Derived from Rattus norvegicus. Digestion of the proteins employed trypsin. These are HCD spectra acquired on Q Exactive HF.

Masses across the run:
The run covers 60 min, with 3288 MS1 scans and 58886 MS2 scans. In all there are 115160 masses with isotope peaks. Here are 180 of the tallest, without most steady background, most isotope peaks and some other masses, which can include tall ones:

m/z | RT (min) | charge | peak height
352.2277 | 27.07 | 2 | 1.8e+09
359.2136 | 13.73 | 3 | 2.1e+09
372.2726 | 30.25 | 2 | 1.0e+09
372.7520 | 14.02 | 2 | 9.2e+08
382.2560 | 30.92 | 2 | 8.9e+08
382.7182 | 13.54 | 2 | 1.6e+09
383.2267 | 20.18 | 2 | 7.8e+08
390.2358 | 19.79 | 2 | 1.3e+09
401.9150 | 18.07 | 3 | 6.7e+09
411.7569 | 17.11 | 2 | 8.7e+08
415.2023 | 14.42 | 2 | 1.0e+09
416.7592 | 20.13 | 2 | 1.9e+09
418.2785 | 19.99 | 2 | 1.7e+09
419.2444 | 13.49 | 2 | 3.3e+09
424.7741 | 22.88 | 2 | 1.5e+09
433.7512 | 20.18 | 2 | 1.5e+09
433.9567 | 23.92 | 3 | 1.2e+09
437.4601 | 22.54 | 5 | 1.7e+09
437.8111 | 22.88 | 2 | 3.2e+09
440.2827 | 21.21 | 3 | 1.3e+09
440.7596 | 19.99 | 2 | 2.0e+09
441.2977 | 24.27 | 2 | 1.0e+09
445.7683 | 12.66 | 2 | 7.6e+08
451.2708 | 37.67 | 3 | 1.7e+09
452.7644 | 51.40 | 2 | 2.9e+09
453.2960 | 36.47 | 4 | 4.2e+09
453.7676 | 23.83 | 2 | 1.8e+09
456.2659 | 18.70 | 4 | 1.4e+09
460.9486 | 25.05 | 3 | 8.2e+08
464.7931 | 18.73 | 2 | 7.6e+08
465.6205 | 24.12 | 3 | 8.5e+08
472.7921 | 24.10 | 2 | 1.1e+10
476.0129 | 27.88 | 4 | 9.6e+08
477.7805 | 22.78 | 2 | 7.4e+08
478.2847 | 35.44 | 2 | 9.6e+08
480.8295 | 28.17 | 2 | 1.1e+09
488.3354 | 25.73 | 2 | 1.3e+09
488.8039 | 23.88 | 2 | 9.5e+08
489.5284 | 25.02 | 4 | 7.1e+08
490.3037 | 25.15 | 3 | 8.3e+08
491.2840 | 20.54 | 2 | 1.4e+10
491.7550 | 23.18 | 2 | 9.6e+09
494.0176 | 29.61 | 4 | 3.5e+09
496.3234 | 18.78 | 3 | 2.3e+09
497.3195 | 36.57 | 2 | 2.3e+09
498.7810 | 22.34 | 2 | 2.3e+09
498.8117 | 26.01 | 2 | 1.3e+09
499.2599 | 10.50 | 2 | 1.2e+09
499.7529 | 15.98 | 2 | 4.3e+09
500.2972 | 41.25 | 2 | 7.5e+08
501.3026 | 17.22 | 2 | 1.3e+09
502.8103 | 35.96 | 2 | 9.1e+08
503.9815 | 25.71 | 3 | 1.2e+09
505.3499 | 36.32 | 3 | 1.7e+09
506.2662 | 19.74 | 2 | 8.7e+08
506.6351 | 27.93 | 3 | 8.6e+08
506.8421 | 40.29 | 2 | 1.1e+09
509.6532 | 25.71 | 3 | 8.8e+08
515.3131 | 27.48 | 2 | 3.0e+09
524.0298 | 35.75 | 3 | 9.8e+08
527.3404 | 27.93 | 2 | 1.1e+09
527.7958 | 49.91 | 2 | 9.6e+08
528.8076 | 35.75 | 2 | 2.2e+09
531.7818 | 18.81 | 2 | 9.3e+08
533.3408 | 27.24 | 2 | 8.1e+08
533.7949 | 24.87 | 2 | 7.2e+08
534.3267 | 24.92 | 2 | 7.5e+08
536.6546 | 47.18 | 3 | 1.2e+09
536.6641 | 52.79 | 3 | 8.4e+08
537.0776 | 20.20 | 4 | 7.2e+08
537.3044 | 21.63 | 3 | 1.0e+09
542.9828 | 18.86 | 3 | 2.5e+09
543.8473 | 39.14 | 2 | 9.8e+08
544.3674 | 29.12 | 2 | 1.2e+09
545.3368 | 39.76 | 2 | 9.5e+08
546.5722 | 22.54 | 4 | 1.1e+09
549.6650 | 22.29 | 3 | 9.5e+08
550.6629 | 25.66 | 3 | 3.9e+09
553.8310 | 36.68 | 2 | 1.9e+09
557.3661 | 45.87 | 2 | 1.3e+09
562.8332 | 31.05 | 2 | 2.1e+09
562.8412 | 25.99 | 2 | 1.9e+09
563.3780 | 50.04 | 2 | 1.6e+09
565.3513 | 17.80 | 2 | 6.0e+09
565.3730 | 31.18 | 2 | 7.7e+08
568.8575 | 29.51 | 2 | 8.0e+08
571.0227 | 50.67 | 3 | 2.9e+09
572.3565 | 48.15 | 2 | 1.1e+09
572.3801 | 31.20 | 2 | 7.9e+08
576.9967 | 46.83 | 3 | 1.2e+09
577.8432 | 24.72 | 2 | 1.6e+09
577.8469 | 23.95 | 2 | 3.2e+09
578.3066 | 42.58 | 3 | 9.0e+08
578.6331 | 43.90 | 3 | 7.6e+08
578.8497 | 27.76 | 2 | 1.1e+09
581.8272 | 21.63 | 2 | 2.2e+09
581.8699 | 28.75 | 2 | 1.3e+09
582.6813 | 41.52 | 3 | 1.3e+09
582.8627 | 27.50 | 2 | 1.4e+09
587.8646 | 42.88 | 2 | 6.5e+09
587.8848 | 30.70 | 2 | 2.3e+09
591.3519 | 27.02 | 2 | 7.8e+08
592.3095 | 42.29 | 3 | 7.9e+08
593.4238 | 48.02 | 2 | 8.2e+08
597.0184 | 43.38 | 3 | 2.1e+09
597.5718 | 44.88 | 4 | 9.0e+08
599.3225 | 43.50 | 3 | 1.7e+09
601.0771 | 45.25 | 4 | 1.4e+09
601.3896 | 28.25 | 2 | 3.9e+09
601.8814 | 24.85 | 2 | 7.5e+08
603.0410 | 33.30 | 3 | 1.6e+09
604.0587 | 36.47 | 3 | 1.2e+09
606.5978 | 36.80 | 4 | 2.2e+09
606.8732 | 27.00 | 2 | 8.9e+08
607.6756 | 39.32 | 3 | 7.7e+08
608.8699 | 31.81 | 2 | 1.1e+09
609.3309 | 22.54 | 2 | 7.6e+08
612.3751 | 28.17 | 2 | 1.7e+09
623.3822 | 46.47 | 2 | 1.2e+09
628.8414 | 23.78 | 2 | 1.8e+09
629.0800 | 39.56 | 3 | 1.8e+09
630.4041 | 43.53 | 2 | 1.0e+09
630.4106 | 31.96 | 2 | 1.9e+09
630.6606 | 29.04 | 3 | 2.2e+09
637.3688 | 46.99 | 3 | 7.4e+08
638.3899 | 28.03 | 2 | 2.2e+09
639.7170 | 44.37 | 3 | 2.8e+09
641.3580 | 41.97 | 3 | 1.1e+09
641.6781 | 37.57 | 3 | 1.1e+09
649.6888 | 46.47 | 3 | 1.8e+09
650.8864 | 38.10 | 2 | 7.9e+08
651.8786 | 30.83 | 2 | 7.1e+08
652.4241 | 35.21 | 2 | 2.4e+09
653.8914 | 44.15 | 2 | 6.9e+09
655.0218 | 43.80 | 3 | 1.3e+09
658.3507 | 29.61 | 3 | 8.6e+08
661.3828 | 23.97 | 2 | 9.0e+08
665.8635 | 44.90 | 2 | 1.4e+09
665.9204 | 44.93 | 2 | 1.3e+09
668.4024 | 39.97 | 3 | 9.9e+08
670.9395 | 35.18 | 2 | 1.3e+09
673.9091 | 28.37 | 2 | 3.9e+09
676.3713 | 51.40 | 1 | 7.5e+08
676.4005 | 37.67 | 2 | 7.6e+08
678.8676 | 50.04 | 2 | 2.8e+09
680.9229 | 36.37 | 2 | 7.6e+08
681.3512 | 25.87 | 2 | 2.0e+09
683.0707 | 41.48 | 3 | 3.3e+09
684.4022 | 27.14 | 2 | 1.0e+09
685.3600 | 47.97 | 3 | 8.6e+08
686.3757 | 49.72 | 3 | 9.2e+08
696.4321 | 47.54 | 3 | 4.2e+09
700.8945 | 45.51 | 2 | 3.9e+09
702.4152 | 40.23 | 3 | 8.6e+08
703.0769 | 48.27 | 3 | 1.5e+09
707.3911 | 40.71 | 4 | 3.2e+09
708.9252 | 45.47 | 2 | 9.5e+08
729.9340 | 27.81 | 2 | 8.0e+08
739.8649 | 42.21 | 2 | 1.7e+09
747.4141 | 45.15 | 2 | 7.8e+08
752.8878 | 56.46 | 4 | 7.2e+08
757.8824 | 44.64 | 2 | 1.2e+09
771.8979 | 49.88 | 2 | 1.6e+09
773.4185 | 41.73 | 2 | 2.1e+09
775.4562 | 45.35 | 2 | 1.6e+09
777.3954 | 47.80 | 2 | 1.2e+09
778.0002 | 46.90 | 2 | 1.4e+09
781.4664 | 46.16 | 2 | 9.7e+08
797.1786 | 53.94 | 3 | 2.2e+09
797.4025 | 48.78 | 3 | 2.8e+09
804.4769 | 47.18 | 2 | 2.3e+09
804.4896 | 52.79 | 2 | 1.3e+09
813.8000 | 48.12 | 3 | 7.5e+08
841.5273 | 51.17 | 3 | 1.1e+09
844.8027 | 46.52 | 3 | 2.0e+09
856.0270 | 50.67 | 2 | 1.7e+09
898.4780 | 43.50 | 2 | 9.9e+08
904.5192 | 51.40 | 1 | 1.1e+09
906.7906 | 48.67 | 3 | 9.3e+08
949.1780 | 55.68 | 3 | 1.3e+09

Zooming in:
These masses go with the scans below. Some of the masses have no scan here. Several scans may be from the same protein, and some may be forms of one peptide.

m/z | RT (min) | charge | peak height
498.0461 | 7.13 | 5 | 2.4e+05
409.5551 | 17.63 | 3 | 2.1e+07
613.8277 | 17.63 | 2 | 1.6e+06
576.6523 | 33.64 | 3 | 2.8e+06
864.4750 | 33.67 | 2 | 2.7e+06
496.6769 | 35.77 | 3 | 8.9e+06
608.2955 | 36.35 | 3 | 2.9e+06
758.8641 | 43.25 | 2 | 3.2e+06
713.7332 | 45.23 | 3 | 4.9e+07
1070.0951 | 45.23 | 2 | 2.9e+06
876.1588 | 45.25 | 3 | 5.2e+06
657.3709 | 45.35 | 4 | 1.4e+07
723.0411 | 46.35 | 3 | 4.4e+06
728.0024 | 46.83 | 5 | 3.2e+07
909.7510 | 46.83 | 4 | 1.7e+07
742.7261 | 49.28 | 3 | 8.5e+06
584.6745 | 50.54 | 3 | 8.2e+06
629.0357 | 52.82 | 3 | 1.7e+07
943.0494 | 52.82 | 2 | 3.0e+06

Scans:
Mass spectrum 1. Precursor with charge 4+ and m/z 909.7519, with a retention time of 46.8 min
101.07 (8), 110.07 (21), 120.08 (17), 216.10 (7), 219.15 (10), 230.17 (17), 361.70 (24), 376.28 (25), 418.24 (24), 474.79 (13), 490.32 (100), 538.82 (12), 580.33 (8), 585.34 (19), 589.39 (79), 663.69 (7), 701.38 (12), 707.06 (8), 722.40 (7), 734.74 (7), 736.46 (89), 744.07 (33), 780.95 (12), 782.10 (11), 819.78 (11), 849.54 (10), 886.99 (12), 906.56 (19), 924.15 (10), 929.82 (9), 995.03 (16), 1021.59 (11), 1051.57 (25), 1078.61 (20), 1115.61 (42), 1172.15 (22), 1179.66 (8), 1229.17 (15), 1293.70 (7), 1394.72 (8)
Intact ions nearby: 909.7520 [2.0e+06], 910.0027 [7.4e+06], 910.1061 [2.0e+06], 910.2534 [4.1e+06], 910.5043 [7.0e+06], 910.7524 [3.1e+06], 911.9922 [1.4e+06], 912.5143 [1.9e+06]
ID: [TMT6plex]-AFHHLLQTLNRPDSELQLNTGN[Deamidated]GLFVNK[TMT6plex] (prob. 99%)
Protein: Alpha-1-antiproteinase (Serpina1, P17475)
Peak identities: 376.28 [y1] | 490.32 [y2] | 589.39 [y3] | 736.46 [y4] | 849.54 [y5] | 906.56 [y6] | 1021.59 [y7] | 1078.61 [y8] | 1179.66 [y9] | 1293.70 [y10] | 585.34 [b3] | 722.40 [b4] | 361.70 [b4 2+] | 418.24 [b5 2+] | 474.79 [b6 2+] | 538.82 [b7 2+] | 780.95 [b11 2+] | 886.99 [b13 2+] | 995.03 [b15 2+] | 663.69 [b15 3+] | 1051.57 [b16 2+] | 701.38 [b16 3+] | 1115.61 [b17 2+] | 744.07 [b17 3+] | 1172.15 [b18 2+] | 1229.17 [b19 2+] | 819.78 [b19 3+] | 929.82 [b23 3+] | 580.33 [b8-H2O 2+] | 216.10 [internal NT] | 101.07 [immonium Q] | 110.07 [immonium H] | 120.08 [immonium F] | 230.17 [intact tag]

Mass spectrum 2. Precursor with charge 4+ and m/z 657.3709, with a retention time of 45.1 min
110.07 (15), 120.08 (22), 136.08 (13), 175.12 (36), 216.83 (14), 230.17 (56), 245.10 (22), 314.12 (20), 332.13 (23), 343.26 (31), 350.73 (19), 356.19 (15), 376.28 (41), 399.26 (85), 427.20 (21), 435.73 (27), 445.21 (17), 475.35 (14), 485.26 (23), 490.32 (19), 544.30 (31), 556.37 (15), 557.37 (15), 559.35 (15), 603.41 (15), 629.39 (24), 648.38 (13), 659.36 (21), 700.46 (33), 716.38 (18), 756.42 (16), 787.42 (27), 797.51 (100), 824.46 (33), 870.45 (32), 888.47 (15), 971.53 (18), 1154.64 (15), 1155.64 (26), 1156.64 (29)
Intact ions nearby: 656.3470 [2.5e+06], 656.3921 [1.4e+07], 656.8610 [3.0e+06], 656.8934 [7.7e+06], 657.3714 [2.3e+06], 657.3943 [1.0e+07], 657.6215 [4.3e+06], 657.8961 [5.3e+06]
ID: [TMT6plex]-GTEAAGATVVEAVPM[Oxidation]SLPPQVK[TMT6plex] (prob. 90%)
Protein: Alpha-1-antiproteinase (Serpina1, P17475)
Peak identities: 376.28 [y1] | 475.35 [y2] | 603.41 [y3] | 700.46 [y4] | 350.73 [y4 2+] | 797.51 [y5] | 399.26 [y5 2+] | 659.36 [b5] | 716.38 [b6] | 787.42 [b7] | 888.47 [b8] | 870.45 [b8-H2O] | 245.10 [internal PM[Oxidation]] | 314.12 [internal PM[Oxidation]S-H2O] | 332.13 [internal PM[Oxidation]S] | 445.21 [internal PM[Oxidation]SL] | 230.17 [intact tag]

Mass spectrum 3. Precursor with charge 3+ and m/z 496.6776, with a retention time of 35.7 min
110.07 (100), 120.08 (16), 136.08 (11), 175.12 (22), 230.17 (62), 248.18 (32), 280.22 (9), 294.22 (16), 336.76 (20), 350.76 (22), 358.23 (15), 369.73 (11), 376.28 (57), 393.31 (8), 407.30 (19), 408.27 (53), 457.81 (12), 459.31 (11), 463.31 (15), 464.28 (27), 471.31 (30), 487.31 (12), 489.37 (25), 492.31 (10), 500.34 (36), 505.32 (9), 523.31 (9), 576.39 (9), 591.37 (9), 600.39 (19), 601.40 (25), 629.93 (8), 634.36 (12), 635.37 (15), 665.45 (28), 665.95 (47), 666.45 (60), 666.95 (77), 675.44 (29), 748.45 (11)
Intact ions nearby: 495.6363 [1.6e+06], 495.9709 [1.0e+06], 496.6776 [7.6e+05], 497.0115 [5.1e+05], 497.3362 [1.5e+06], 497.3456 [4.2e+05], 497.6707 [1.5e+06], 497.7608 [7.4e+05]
ID: [TMT6plex]-K[TMT6plex]IIADIK[TMT6plex] (prob. 50%); alternatively [TMT6plex]-K[TMT6plex]LIADLK[TMT6plex] (prob. 50%)
The I/L forms fit the peaks equally well.
Protein: Sperm associated antigen 16 (Spag16, A0A0G2K9K6)
Peak identities under the best match: 376.28 [y1] | 489.37 [y2] | 294.22 [b1 2+] | 350.76 [b2 2+] | 407.30 [b3 2+] | 500.34 [b5 2+] | 230.17 [intact tag]

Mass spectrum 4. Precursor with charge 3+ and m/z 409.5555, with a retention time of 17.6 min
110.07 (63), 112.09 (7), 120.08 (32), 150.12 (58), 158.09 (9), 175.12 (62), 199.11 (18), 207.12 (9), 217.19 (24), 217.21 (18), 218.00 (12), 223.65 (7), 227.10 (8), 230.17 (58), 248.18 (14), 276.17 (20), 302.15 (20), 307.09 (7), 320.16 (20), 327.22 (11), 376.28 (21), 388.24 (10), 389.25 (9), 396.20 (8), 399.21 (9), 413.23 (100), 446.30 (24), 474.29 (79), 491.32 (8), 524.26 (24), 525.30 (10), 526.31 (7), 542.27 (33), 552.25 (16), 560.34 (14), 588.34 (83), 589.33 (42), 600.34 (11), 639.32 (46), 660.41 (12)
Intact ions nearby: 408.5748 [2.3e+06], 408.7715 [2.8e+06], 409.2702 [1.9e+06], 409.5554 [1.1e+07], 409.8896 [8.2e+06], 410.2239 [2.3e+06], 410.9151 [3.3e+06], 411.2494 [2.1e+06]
ID: [TMT6plex]-PFNPEHTR (prob. 99%)
Protein: Alpha-1-antiproteinase (Serpina1, P17475)
Peak identities: 175.12 [y1] | 276.17 [y2] | 413.23 [y3] | 207.12 [y3 2+] | 542.27 [y4] | 639.32 [y5] | 320.16 [y5 2+] | 327.22 [b1] | 474.29 [b2] | 588.34 [b3] | 158.09 [y1-NH3] | 396.20 [y3-NH3] | 524.26 [y4-H2O] | 446.30 [a2] | 560.34 [a3] | 199.11 [internal PE-CO] | 227.10 [internal PE] | 110.07 [immonium H] | 112.09 [immonium R-NH3] | 120.08 [immonium F] | 230.17 [intact tag]

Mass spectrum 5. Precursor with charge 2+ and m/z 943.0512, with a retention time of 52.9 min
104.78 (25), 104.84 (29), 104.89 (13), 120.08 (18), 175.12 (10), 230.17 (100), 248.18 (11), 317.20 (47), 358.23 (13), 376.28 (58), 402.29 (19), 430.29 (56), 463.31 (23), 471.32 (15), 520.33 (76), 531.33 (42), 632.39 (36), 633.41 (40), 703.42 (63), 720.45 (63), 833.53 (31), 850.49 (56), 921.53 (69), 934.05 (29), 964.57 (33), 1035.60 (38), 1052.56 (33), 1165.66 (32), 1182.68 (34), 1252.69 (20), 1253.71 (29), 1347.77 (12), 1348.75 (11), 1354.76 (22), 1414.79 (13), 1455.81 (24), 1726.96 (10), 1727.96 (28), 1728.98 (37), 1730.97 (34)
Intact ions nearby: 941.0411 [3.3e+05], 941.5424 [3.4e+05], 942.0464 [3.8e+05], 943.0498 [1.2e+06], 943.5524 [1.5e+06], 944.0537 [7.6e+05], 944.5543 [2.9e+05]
ID: [TMT6plex]-SITTAFAMLSLGSK[TMT6plex] (prob. 99%)
Protein: Alpha-1-antiproteinase (Serpina1, P17475)
Peak identities: 376.28 [y1] | 463.31 [y2] | 520.33 [y3] | 633.41 [y4] | 720.45 [y5] | 833.53 [y6] | 964.57 [y7] | 1035.60 [y8] | 1182.68 [y9] | 1253.71 [y10] | 1354.76 [y11] | 1455.81 [y12] | 317.20 [b1] | 430.29 [b2] | 531.33 [b3] | 632.39 [b4] | 703.42 [b5] | 850.49 [b6] | 921.53 [b7] | 1052.56 [b8] | 1165.66 [b9] | 1252.69 [b10] | 1347.77 [b11-H2O] | 402.29 [a2] | 934.05 [p-H2O 2+] | 120.08 [immonium F] | 230.17 [intact tag]

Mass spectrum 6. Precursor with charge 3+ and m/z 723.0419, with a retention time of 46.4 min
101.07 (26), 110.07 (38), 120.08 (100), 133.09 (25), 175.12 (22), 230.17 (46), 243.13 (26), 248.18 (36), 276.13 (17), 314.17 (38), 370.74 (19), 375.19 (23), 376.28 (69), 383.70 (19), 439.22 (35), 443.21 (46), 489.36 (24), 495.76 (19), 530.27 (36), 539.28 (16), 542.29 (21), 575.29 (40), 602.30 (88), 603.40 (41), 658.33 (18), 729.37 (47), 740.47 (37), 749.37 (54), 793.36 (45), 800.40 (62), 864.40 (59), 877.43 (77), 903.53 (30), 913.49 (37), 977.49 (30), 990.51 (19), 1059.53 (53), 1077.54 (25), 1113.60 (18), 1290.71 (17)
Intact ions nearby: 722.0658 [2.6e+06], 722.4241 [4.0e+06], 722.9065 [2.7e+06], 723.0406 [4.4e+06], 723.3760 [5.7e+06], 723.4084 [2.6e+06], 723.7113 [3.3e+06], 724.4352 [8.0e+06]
ID: [TMT6plex]-EDQFQLSLLAAM[Oxidation]GNTQR (prob. 99%)
Protein: Coatomer subunit beta (Copb1, P23514)
Peak identities: 175.12 [y1] | 575.29 [y5] | 793.36 [y7] | 864.40 [y8] | 977.49 [y9] | 602.30 [b3] | 749.37 [b4] | 877.43 [b5] | 990.51 [b6] | 1077.54 [b7] | 658.33 [y6-CH4SO] | 729.37 [y7-CH4SO] | 800.40 [y8-CH4SO] | 913.49 [y9-CH4SO] | 1113.60 [y11-CH4SO] | 1059.53 [b7-H2O] | 276.13 [internal QF] | 101.07 [immonium Q] | 120.08 [immonium F] | 230.17 [intact tag]

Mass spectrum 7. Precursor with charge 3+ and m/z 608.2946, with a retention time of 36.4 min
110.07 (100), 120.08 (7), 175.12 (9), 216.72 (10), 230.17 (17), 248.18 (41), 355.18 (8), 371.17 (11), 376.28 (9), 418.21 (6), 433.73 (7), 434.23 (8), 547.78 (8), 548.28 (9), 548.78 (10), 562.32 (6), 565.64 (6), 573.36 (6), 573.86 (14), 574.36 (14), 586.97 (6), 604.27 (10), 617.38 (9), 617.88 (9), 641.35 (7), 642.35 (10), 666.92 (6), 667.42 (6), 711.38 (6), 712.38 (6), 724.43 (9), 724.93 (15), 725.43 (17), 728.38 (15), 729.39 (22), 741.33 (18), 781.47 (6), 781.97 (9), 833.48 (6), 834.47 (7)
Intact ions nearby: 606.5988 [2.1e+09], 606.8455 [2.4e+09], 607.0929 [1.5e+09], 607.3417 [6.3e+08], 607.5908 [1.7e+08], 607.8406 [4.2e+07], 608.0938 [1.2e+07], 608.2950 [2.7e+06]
ID: [TMT6plex]-NAFM[Oxidation]M[Oxidation]LIHADQDR (prob. 90%)
Protein: Coatomer subunit beta (Copb1, P23514)
Peak identities: 175.12 [y1] | 418.21 [y3] | 604.27 [y5] | 741.33 [y6] | 371.17 [y6 2+] | 562.32 [b3] | 586.97 [p-CH4SO 3+] | 110.07 [immonium H] | 120.08 [immonium F] | 230.17 [intact tag]

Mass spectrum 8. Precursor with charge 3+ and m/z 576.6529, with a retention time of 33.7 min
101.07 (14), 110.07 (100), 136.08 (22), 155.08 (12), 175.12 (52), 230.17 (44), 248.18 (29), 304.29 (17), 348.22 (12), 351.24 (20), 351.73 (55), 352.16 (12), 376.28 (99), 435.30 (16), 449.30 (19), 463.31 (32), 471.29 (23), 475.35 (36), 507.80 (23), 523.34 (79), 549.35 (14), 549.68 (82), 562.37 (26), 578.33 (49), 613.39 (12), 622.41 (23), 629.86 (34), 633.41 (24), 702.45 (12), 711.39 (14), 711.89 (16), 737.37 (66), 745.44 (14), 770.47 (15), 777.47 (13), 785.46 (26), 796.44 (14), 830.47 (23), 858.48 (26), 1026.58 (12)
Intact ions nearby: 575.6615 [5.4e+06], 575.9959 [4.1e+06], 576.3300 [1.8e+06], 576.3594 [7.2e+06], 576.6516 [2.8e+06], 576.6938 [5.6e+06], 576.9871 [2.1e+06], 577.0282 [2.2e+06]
ID: [TMT6plex]-TYNEPGSQVFK[TMT6plex] (prob. 90%)
Protein: Polybromo 1 (Pbrm1, A0A8I5ZMW9)
Peak identities: 376.28 [y1] | 523.34 [y2] | 622.41 [y3] | 737.37 [b4] | 101.07 [immonium Q] | 136.08 [immonium Y] | 230.17 [intact tag]

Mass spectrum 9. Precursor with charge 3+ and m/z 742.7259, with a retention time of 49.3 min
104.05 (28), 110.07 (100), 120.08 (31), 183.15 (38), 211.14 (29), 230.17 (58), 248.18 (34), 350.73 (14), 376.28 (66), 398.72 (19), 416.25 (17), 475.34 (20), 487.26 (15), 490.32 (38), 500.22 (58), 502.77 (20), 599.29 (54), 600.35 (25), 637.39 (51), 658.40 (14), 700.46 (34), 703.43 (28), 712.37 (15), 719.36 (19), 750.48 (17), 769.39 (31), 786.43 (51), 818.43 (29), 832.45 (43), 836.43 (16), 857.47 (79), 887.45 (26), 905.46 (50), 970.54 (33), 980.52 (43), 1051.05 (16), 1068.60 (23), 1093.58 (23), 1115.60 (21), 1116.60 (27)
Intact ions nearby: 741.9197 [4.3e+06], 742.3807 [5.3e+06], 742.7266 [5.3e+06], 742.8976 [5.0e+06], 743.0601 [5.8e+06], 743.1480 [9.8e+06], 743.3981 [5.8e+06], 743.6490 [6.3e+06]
ID: [TMT6plex]-VLSEC[Carbamidomethyl]SPLMN[Deamidated]DIFNK[TMT6plex] (prob. 95%)
Protein: Coatomer subunit beta (Copb1, P23514)
Peak identities: 376.28 [y1] | 490.32 [y2] | 637.39 [y3] | 980.52 [y6] | 658.40 [b4] | 818.43 [b5] | 905.46 [b6] | 1115.60 [b8] | 887.45 [b6-H2O] | 104.05 [immonium M] | 120.08 [immonium F] | 230.17 [intact tag] | 1116.60 [b8 M+1]

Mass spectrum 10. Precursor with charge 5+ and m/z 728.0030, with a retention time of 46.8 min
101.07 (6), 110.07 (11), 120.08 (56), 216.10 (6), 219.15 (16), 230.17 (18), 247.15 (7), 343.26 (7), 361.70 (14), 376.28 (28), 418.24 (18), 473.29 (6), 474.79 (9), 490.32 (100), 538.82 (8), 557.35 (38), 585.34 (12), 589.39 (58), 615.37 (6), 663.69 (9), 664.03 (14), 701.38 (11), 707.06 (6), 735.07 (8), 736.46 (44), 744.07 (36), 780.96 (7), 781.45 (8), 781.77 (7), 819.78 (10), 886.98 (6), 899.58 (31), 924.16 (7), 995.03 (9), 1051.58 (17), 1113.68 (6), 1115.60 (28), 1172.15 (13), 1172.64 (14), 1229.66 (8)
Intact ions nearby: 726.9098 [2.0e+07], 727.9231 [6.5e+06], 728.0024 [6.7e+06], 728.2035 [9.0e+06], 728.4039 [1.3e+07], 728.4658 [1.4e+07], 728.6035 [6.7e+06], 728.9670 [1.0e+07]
ID: [TMT6plex]-AFHHLLQTLNRPDSELQLNTGN[Deamidated]GLFVNK[TMT6plex] (prob. 45%); alternatively [TMT6plex]-AFHHLLQTLNRPDSELQLN[Deamidated]TGNGLFVNK[TMT6plex] (prob. 45%)
The site of the modification is ambiguous.
Protein: Alpha-1-antiproteinase (Serpina1, P17475)
Peak identities under the best match: 376.28 [y1] | 490.32 [y2] | 589.39 [y3] | 736.46 [y4] | 585.34 [b3] | 361.70 [b4 2+] | 418.24 [b5 2+] | 474.79 [b6 2+] | 538.82 [b7 2+] | 780.96 [b11 2+] | 886.98 [b13 2+] | 995.03 [b15 2+] | 663.69 [b15 3+] | 1051.58 [b16 2+] | 701.38 [b16 3+] | 1115.60 [b17 2+] | 744.07 [b17 3+] | 1172.15 [b18 2+] | 781.77 [b18 3+] | 819.78 [b19 3+] | 473.29 [y2-NH3] | 216.10 [internal NT] | 219.15 [internal FV-CO] | 247.15 [internal FV] | 101.07 [immonium Q] | 110.07 [immonium H] | 120.08 [immonium F] | 230.17 [intact tag] | 664.03 [b15 3+ M+1]

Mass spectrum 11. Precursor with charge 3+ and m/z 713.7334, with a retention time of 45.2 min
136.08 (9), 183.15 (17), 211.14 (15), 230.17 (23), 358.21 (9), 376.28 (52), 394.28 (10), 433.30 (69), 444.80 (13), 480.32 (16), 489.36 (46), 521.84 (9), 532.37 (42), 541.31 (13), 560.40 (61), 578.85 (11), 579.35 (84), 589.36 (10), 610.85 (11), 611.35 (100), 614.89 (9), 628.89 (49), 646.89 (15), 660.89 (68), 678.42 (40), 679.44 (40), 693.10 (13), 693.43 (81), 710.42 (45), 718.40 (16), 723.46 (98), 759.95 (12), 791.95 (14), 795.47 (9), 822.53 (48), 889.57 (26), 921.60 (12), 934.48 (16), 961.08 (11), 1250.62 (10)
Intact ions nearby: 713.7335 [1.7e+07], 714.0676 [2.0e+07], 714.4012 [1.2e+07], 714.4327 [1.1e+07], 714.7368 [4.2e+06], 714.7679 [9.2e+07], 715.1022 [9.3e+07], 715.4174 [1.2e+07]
ID: [TMT6plex]-M[Oxidation]IVESETQSPLFVGK[TMT6plex] (prob. 99%)
Protein: Alpha-1-antiproteinase (Serpina1, P17475)
Peak identities: 376.28 [y1] | 433.30 [y2] | 532.37 [y3] | 679.44 [y4] | 889.57 [y6] | 589.36 [b3] | 718.40 [b4] | 934.48 [b6] | 1250.62 [b9] | 358.21 [internal PLF] | 230.17 [intact tag]

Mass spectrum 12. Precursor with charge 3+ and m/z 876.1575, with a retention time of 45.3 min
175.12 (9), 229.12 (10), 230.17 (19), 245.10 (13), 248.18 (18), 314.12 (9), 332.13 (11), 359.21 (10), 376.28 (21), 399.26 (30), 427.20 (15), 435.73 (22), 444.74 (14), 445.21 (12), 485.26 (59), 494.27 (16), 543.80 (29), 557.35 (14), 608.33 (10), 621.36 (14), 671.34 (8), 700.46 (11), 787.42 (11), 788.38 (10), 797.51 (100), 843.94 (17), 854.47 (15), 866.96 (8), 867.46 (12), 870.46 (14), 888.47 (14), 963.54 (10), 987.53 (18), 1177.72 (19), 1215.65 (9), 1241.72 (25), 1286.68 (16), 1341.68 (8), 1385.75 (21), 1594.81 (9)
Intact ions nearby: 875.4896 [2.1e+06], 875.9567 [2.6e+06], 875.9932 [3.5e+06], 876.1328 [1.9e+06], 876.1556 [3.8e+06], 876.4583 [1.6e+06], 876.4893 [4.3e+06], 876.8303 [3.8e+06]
Same neutral mass as scan 2, at another charge and at about the same time. Recurring here: that scan's b7, b8, y1, y4, y5 and y5 2+.
ID: [TMT6plex]-GTEAAGATVVEAVPM[Oxidation]SLPPQVK[TMT6plex] (prob. 90%)
Protein: Alpha-1-antiproteinase (Serpina1, P17475)
Peak identities: 376.28 [y1] | 700.46 [y4] | 797.51 [y5] | 399.26 [y5 2+] | 1241.72 [y9] | 621.36 [y9 2+] | 787.42 [b7] | 888.47 [b8] | 987.53 [b9] | 1215.65 [b11] | 1286.68 [b12] | 1385.75 [b13] | 1177.72 [y9-CH4SO] | 870.46 [b8-H2O] | 229.12 [internal VE] | 245.10 [internal PM[Oxidation]] | 314.12 [internal PM[Oxidation]S-H2O] | 332.13 [internal PM[Oxidation]S] | 445.21 [internal PM[Oxidation]SL] | 230.17 [intact tag]

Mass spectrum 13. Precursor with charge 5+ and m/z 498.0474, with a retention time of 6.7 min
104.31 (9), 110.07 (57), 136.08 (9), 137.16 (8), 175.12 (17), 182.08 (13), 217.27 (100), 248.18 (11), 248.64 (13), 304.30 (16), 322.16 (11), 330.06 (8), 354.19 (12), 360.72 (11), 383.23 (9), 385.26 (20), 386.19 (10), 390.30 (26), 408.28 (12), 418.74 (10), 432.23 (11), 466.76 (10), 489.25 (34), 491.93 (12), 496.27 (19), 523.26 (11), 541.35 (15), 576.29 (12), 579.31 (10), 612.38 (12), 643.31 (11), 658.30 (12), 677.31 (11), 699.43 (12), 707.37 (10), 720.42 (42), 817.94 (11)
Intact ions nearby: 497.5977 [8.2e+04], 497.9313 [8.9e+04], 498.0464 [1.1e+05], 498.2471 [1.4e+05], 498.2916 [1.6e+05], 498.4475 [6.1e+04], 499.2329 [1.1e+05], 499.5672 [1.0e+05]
ID: unknown

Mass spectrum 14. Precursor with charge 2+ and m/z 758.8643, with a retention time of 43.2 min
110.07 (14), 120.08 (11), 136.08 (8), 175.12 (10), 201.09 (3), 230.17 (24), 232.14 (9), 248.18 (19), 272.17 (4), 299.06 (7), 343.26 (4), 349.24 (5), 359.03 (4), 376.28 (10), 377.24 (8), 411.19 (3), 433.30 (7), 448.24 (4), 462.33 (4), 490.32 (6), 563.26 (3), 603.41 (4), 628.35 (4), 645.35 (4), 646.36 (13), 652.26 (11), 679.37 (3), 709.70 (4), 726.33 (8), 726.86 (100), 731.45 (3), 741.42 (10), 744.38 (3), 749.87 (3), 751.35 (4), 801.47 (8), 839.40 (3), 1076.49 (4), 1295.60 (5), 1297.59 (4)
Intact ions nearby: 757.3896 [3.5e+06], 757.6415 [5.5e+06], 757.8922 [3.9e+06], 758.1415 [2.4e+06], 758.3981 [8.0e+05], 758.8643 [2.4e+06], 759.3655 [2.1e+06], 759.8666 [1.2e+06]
ID: [TMT6plex]-FILM[Oxidation]DC[Carbamidomethyl]MEGR (prob. 98%)
Protein: Ragulator complex protein LAMTOR2 (Lamtor2, A6J687)
Peak identities: 175.12 [y1] | 232.14 [y2] | 652.26 [y5] | 377.24 [b1] | 490.32 [b2] | 603.41 [b3] | 1076.49 [y9-CH4SO] | 801.47 [b5-CH4SO] | 349.24 [a1] | 462.33 [a2] | 726.86 [p-CH4SO 2+] | 749.87 [p-H2O 2+] | 120.08 [immonium F] | 230.17 [intact tag]

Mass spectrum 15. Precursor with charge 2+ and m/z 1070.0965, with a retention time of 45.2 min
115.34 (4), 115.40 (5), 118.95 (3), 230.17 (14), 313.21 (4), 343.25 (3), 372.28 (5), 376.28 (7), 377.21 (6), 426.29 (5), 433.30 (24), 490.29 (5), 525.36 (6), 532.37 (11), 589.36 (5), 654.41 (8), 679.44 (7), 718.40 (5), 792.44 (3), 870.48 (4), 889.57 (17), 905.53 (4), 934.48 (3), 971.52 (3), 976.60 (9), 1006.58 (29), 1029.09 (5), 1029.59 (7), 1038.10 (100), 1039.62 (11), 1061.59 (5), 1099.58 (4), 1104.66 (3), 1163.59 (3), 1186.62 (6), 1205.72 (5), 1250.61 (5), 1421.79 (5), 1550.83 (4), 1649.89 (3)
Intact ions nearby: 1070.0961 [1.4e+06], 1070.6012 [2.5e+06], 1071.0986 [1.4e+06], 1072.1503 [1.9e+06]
The same neutral mass as scan 11, at another charge and at about the same time. Shared peaks include that scan's b4, b6, b9, y1, y2, y3, y4 and y6.
ID: [TMT6plex]-M[Oxidation]IVESETQSPLFVGK[TMT6plex] (prob. 99%)
Protein: Alpha-1-antiproteinase (Serpina1, P17475)
Peak identities: 376.28 [y1] | 433.30 [y2] | 532.37 [y3] | 679.44 [y4] | 889.57 [y6] | 976.60 [y7] | 1104.66 [y8] | 1205.72 [y9] | 1421.79 [y11] | 1550.83 [y12] | 1649.89 [y13] | 377.21 [b1] | 490.29 [b2] | 589.36 [b3] | 718.40 [b4] | 934.48 [b6] | 1163.59 [b8] | 1250.61 [b9] | 426.29 [b2-CH4SO] | 525.36 [b3-CH4SO] | 654.41 [b4-CH4SO] | 870.48 [b6-CH4SO] | 971.52 [b7-CH4SO] | 1099.58 [b8-CH4SO] | 1186.62 [b9-CH4SO] | 1038.10 [p-CH4SO 2+] | 1061.59 [p-NH3 2+] | 230.17 [intact tag]

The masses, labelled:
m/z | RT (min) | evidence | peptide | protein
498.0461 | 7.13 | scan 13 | unknown | -
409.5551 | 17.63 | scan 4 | [TMT6plex]-PFNPEHTR | Serpina1
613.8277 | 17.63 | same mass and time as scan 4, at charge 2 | [TMT6plex]-PFNPEHTR | Serpina1
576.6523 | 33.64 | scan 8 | [TMT6plex]-TYNEPGSQVFK[TMT6plex] | Pbrm1
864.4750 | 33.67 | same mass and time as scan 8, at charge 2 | [TMT6plex]-TYNEPGSQVFK[TMT6plex] | Pbrm1
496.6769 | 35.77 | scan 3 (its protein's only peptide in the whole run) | [TMT6plex]-K[TMT6plex]IIADIK[TMT6plex] (I or L uncertain) | Spag16 (rests on one peptide)
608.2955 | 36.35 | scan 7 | [TMT6plex]-NAFM[Oxidation]M[Oxidation]LIHADQDR | Copb1
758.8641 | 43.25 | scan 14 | [TMT6plex]-FILM[Oxidation]DC[Carbamidomethyl]MEGR | Lamtor2
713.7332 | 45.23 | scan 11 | [TMT6plex]-M[Oxidation]IVESETQSPLFVGK[TMT6plex] | Serpina1
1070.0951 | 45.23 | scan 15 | [TMT6plex]-M[Oxidation]IVESETQSPLFVGK[TMT6plex] | Serpina1
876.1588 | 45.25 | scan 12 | [TMT6plex]-GTEAAGATVVEAVPM[Oxidation]SLPPQVK[TMT6plex] | Serpina1
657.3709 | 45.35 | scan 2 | [TMT6plex]-GTEAAGATVVEAVPM[Oxidation]SLPPQVK[TMT6plex] | Serpina1
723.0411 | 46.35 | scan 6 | [TMT6plex]-EDQFQLSLLAAM[Oxidation]GNTQR | Copb1
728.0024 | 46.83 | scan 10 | [TMT6plex]-AFHHLLQTLNRPDSELQLNTGN[Deamidated]GLFVNK[TMT6plex] (site uncertain) | Serpina1
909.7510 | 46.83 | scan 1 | [TMT6plex]-AFHHLLQTLNRPDSELQLNTGN[Deamidated]GLFVNK[TMT6plex] | Serpina1
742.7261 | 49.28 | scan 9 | [TMT6plex]-VLSEC[Carbamidomethyl]SPLMN[Deamidated]DIFNK[TMT6plex] | Copb1
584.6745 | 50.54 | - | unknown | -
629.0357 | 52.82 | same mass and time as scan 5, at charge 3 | [TMT6plex]-SITTAFAMLSLGSK[TMT6plex] | Serpina1
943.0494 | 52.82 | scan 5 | [TMT6plex]-SITTAFAMLSLGSK[TMT6plex] | Serpina1

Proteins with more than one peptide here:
- Scans 1, 2, 4, 5, 10, 11, 12 and 15: 5 peptides of Alpha-1-antiproteinase (Serpina1, P17475). These scans cover residues 74-87, 113-140, 215-222, 362-383 and 391-405 of its 411 residues.
- Scans 6, 7 and 9: 3 peptides of Coatomer subunit beta (Copb1, P23514). These scans cover residues 192-204, 619-633 and 686-702 of its 953 residues.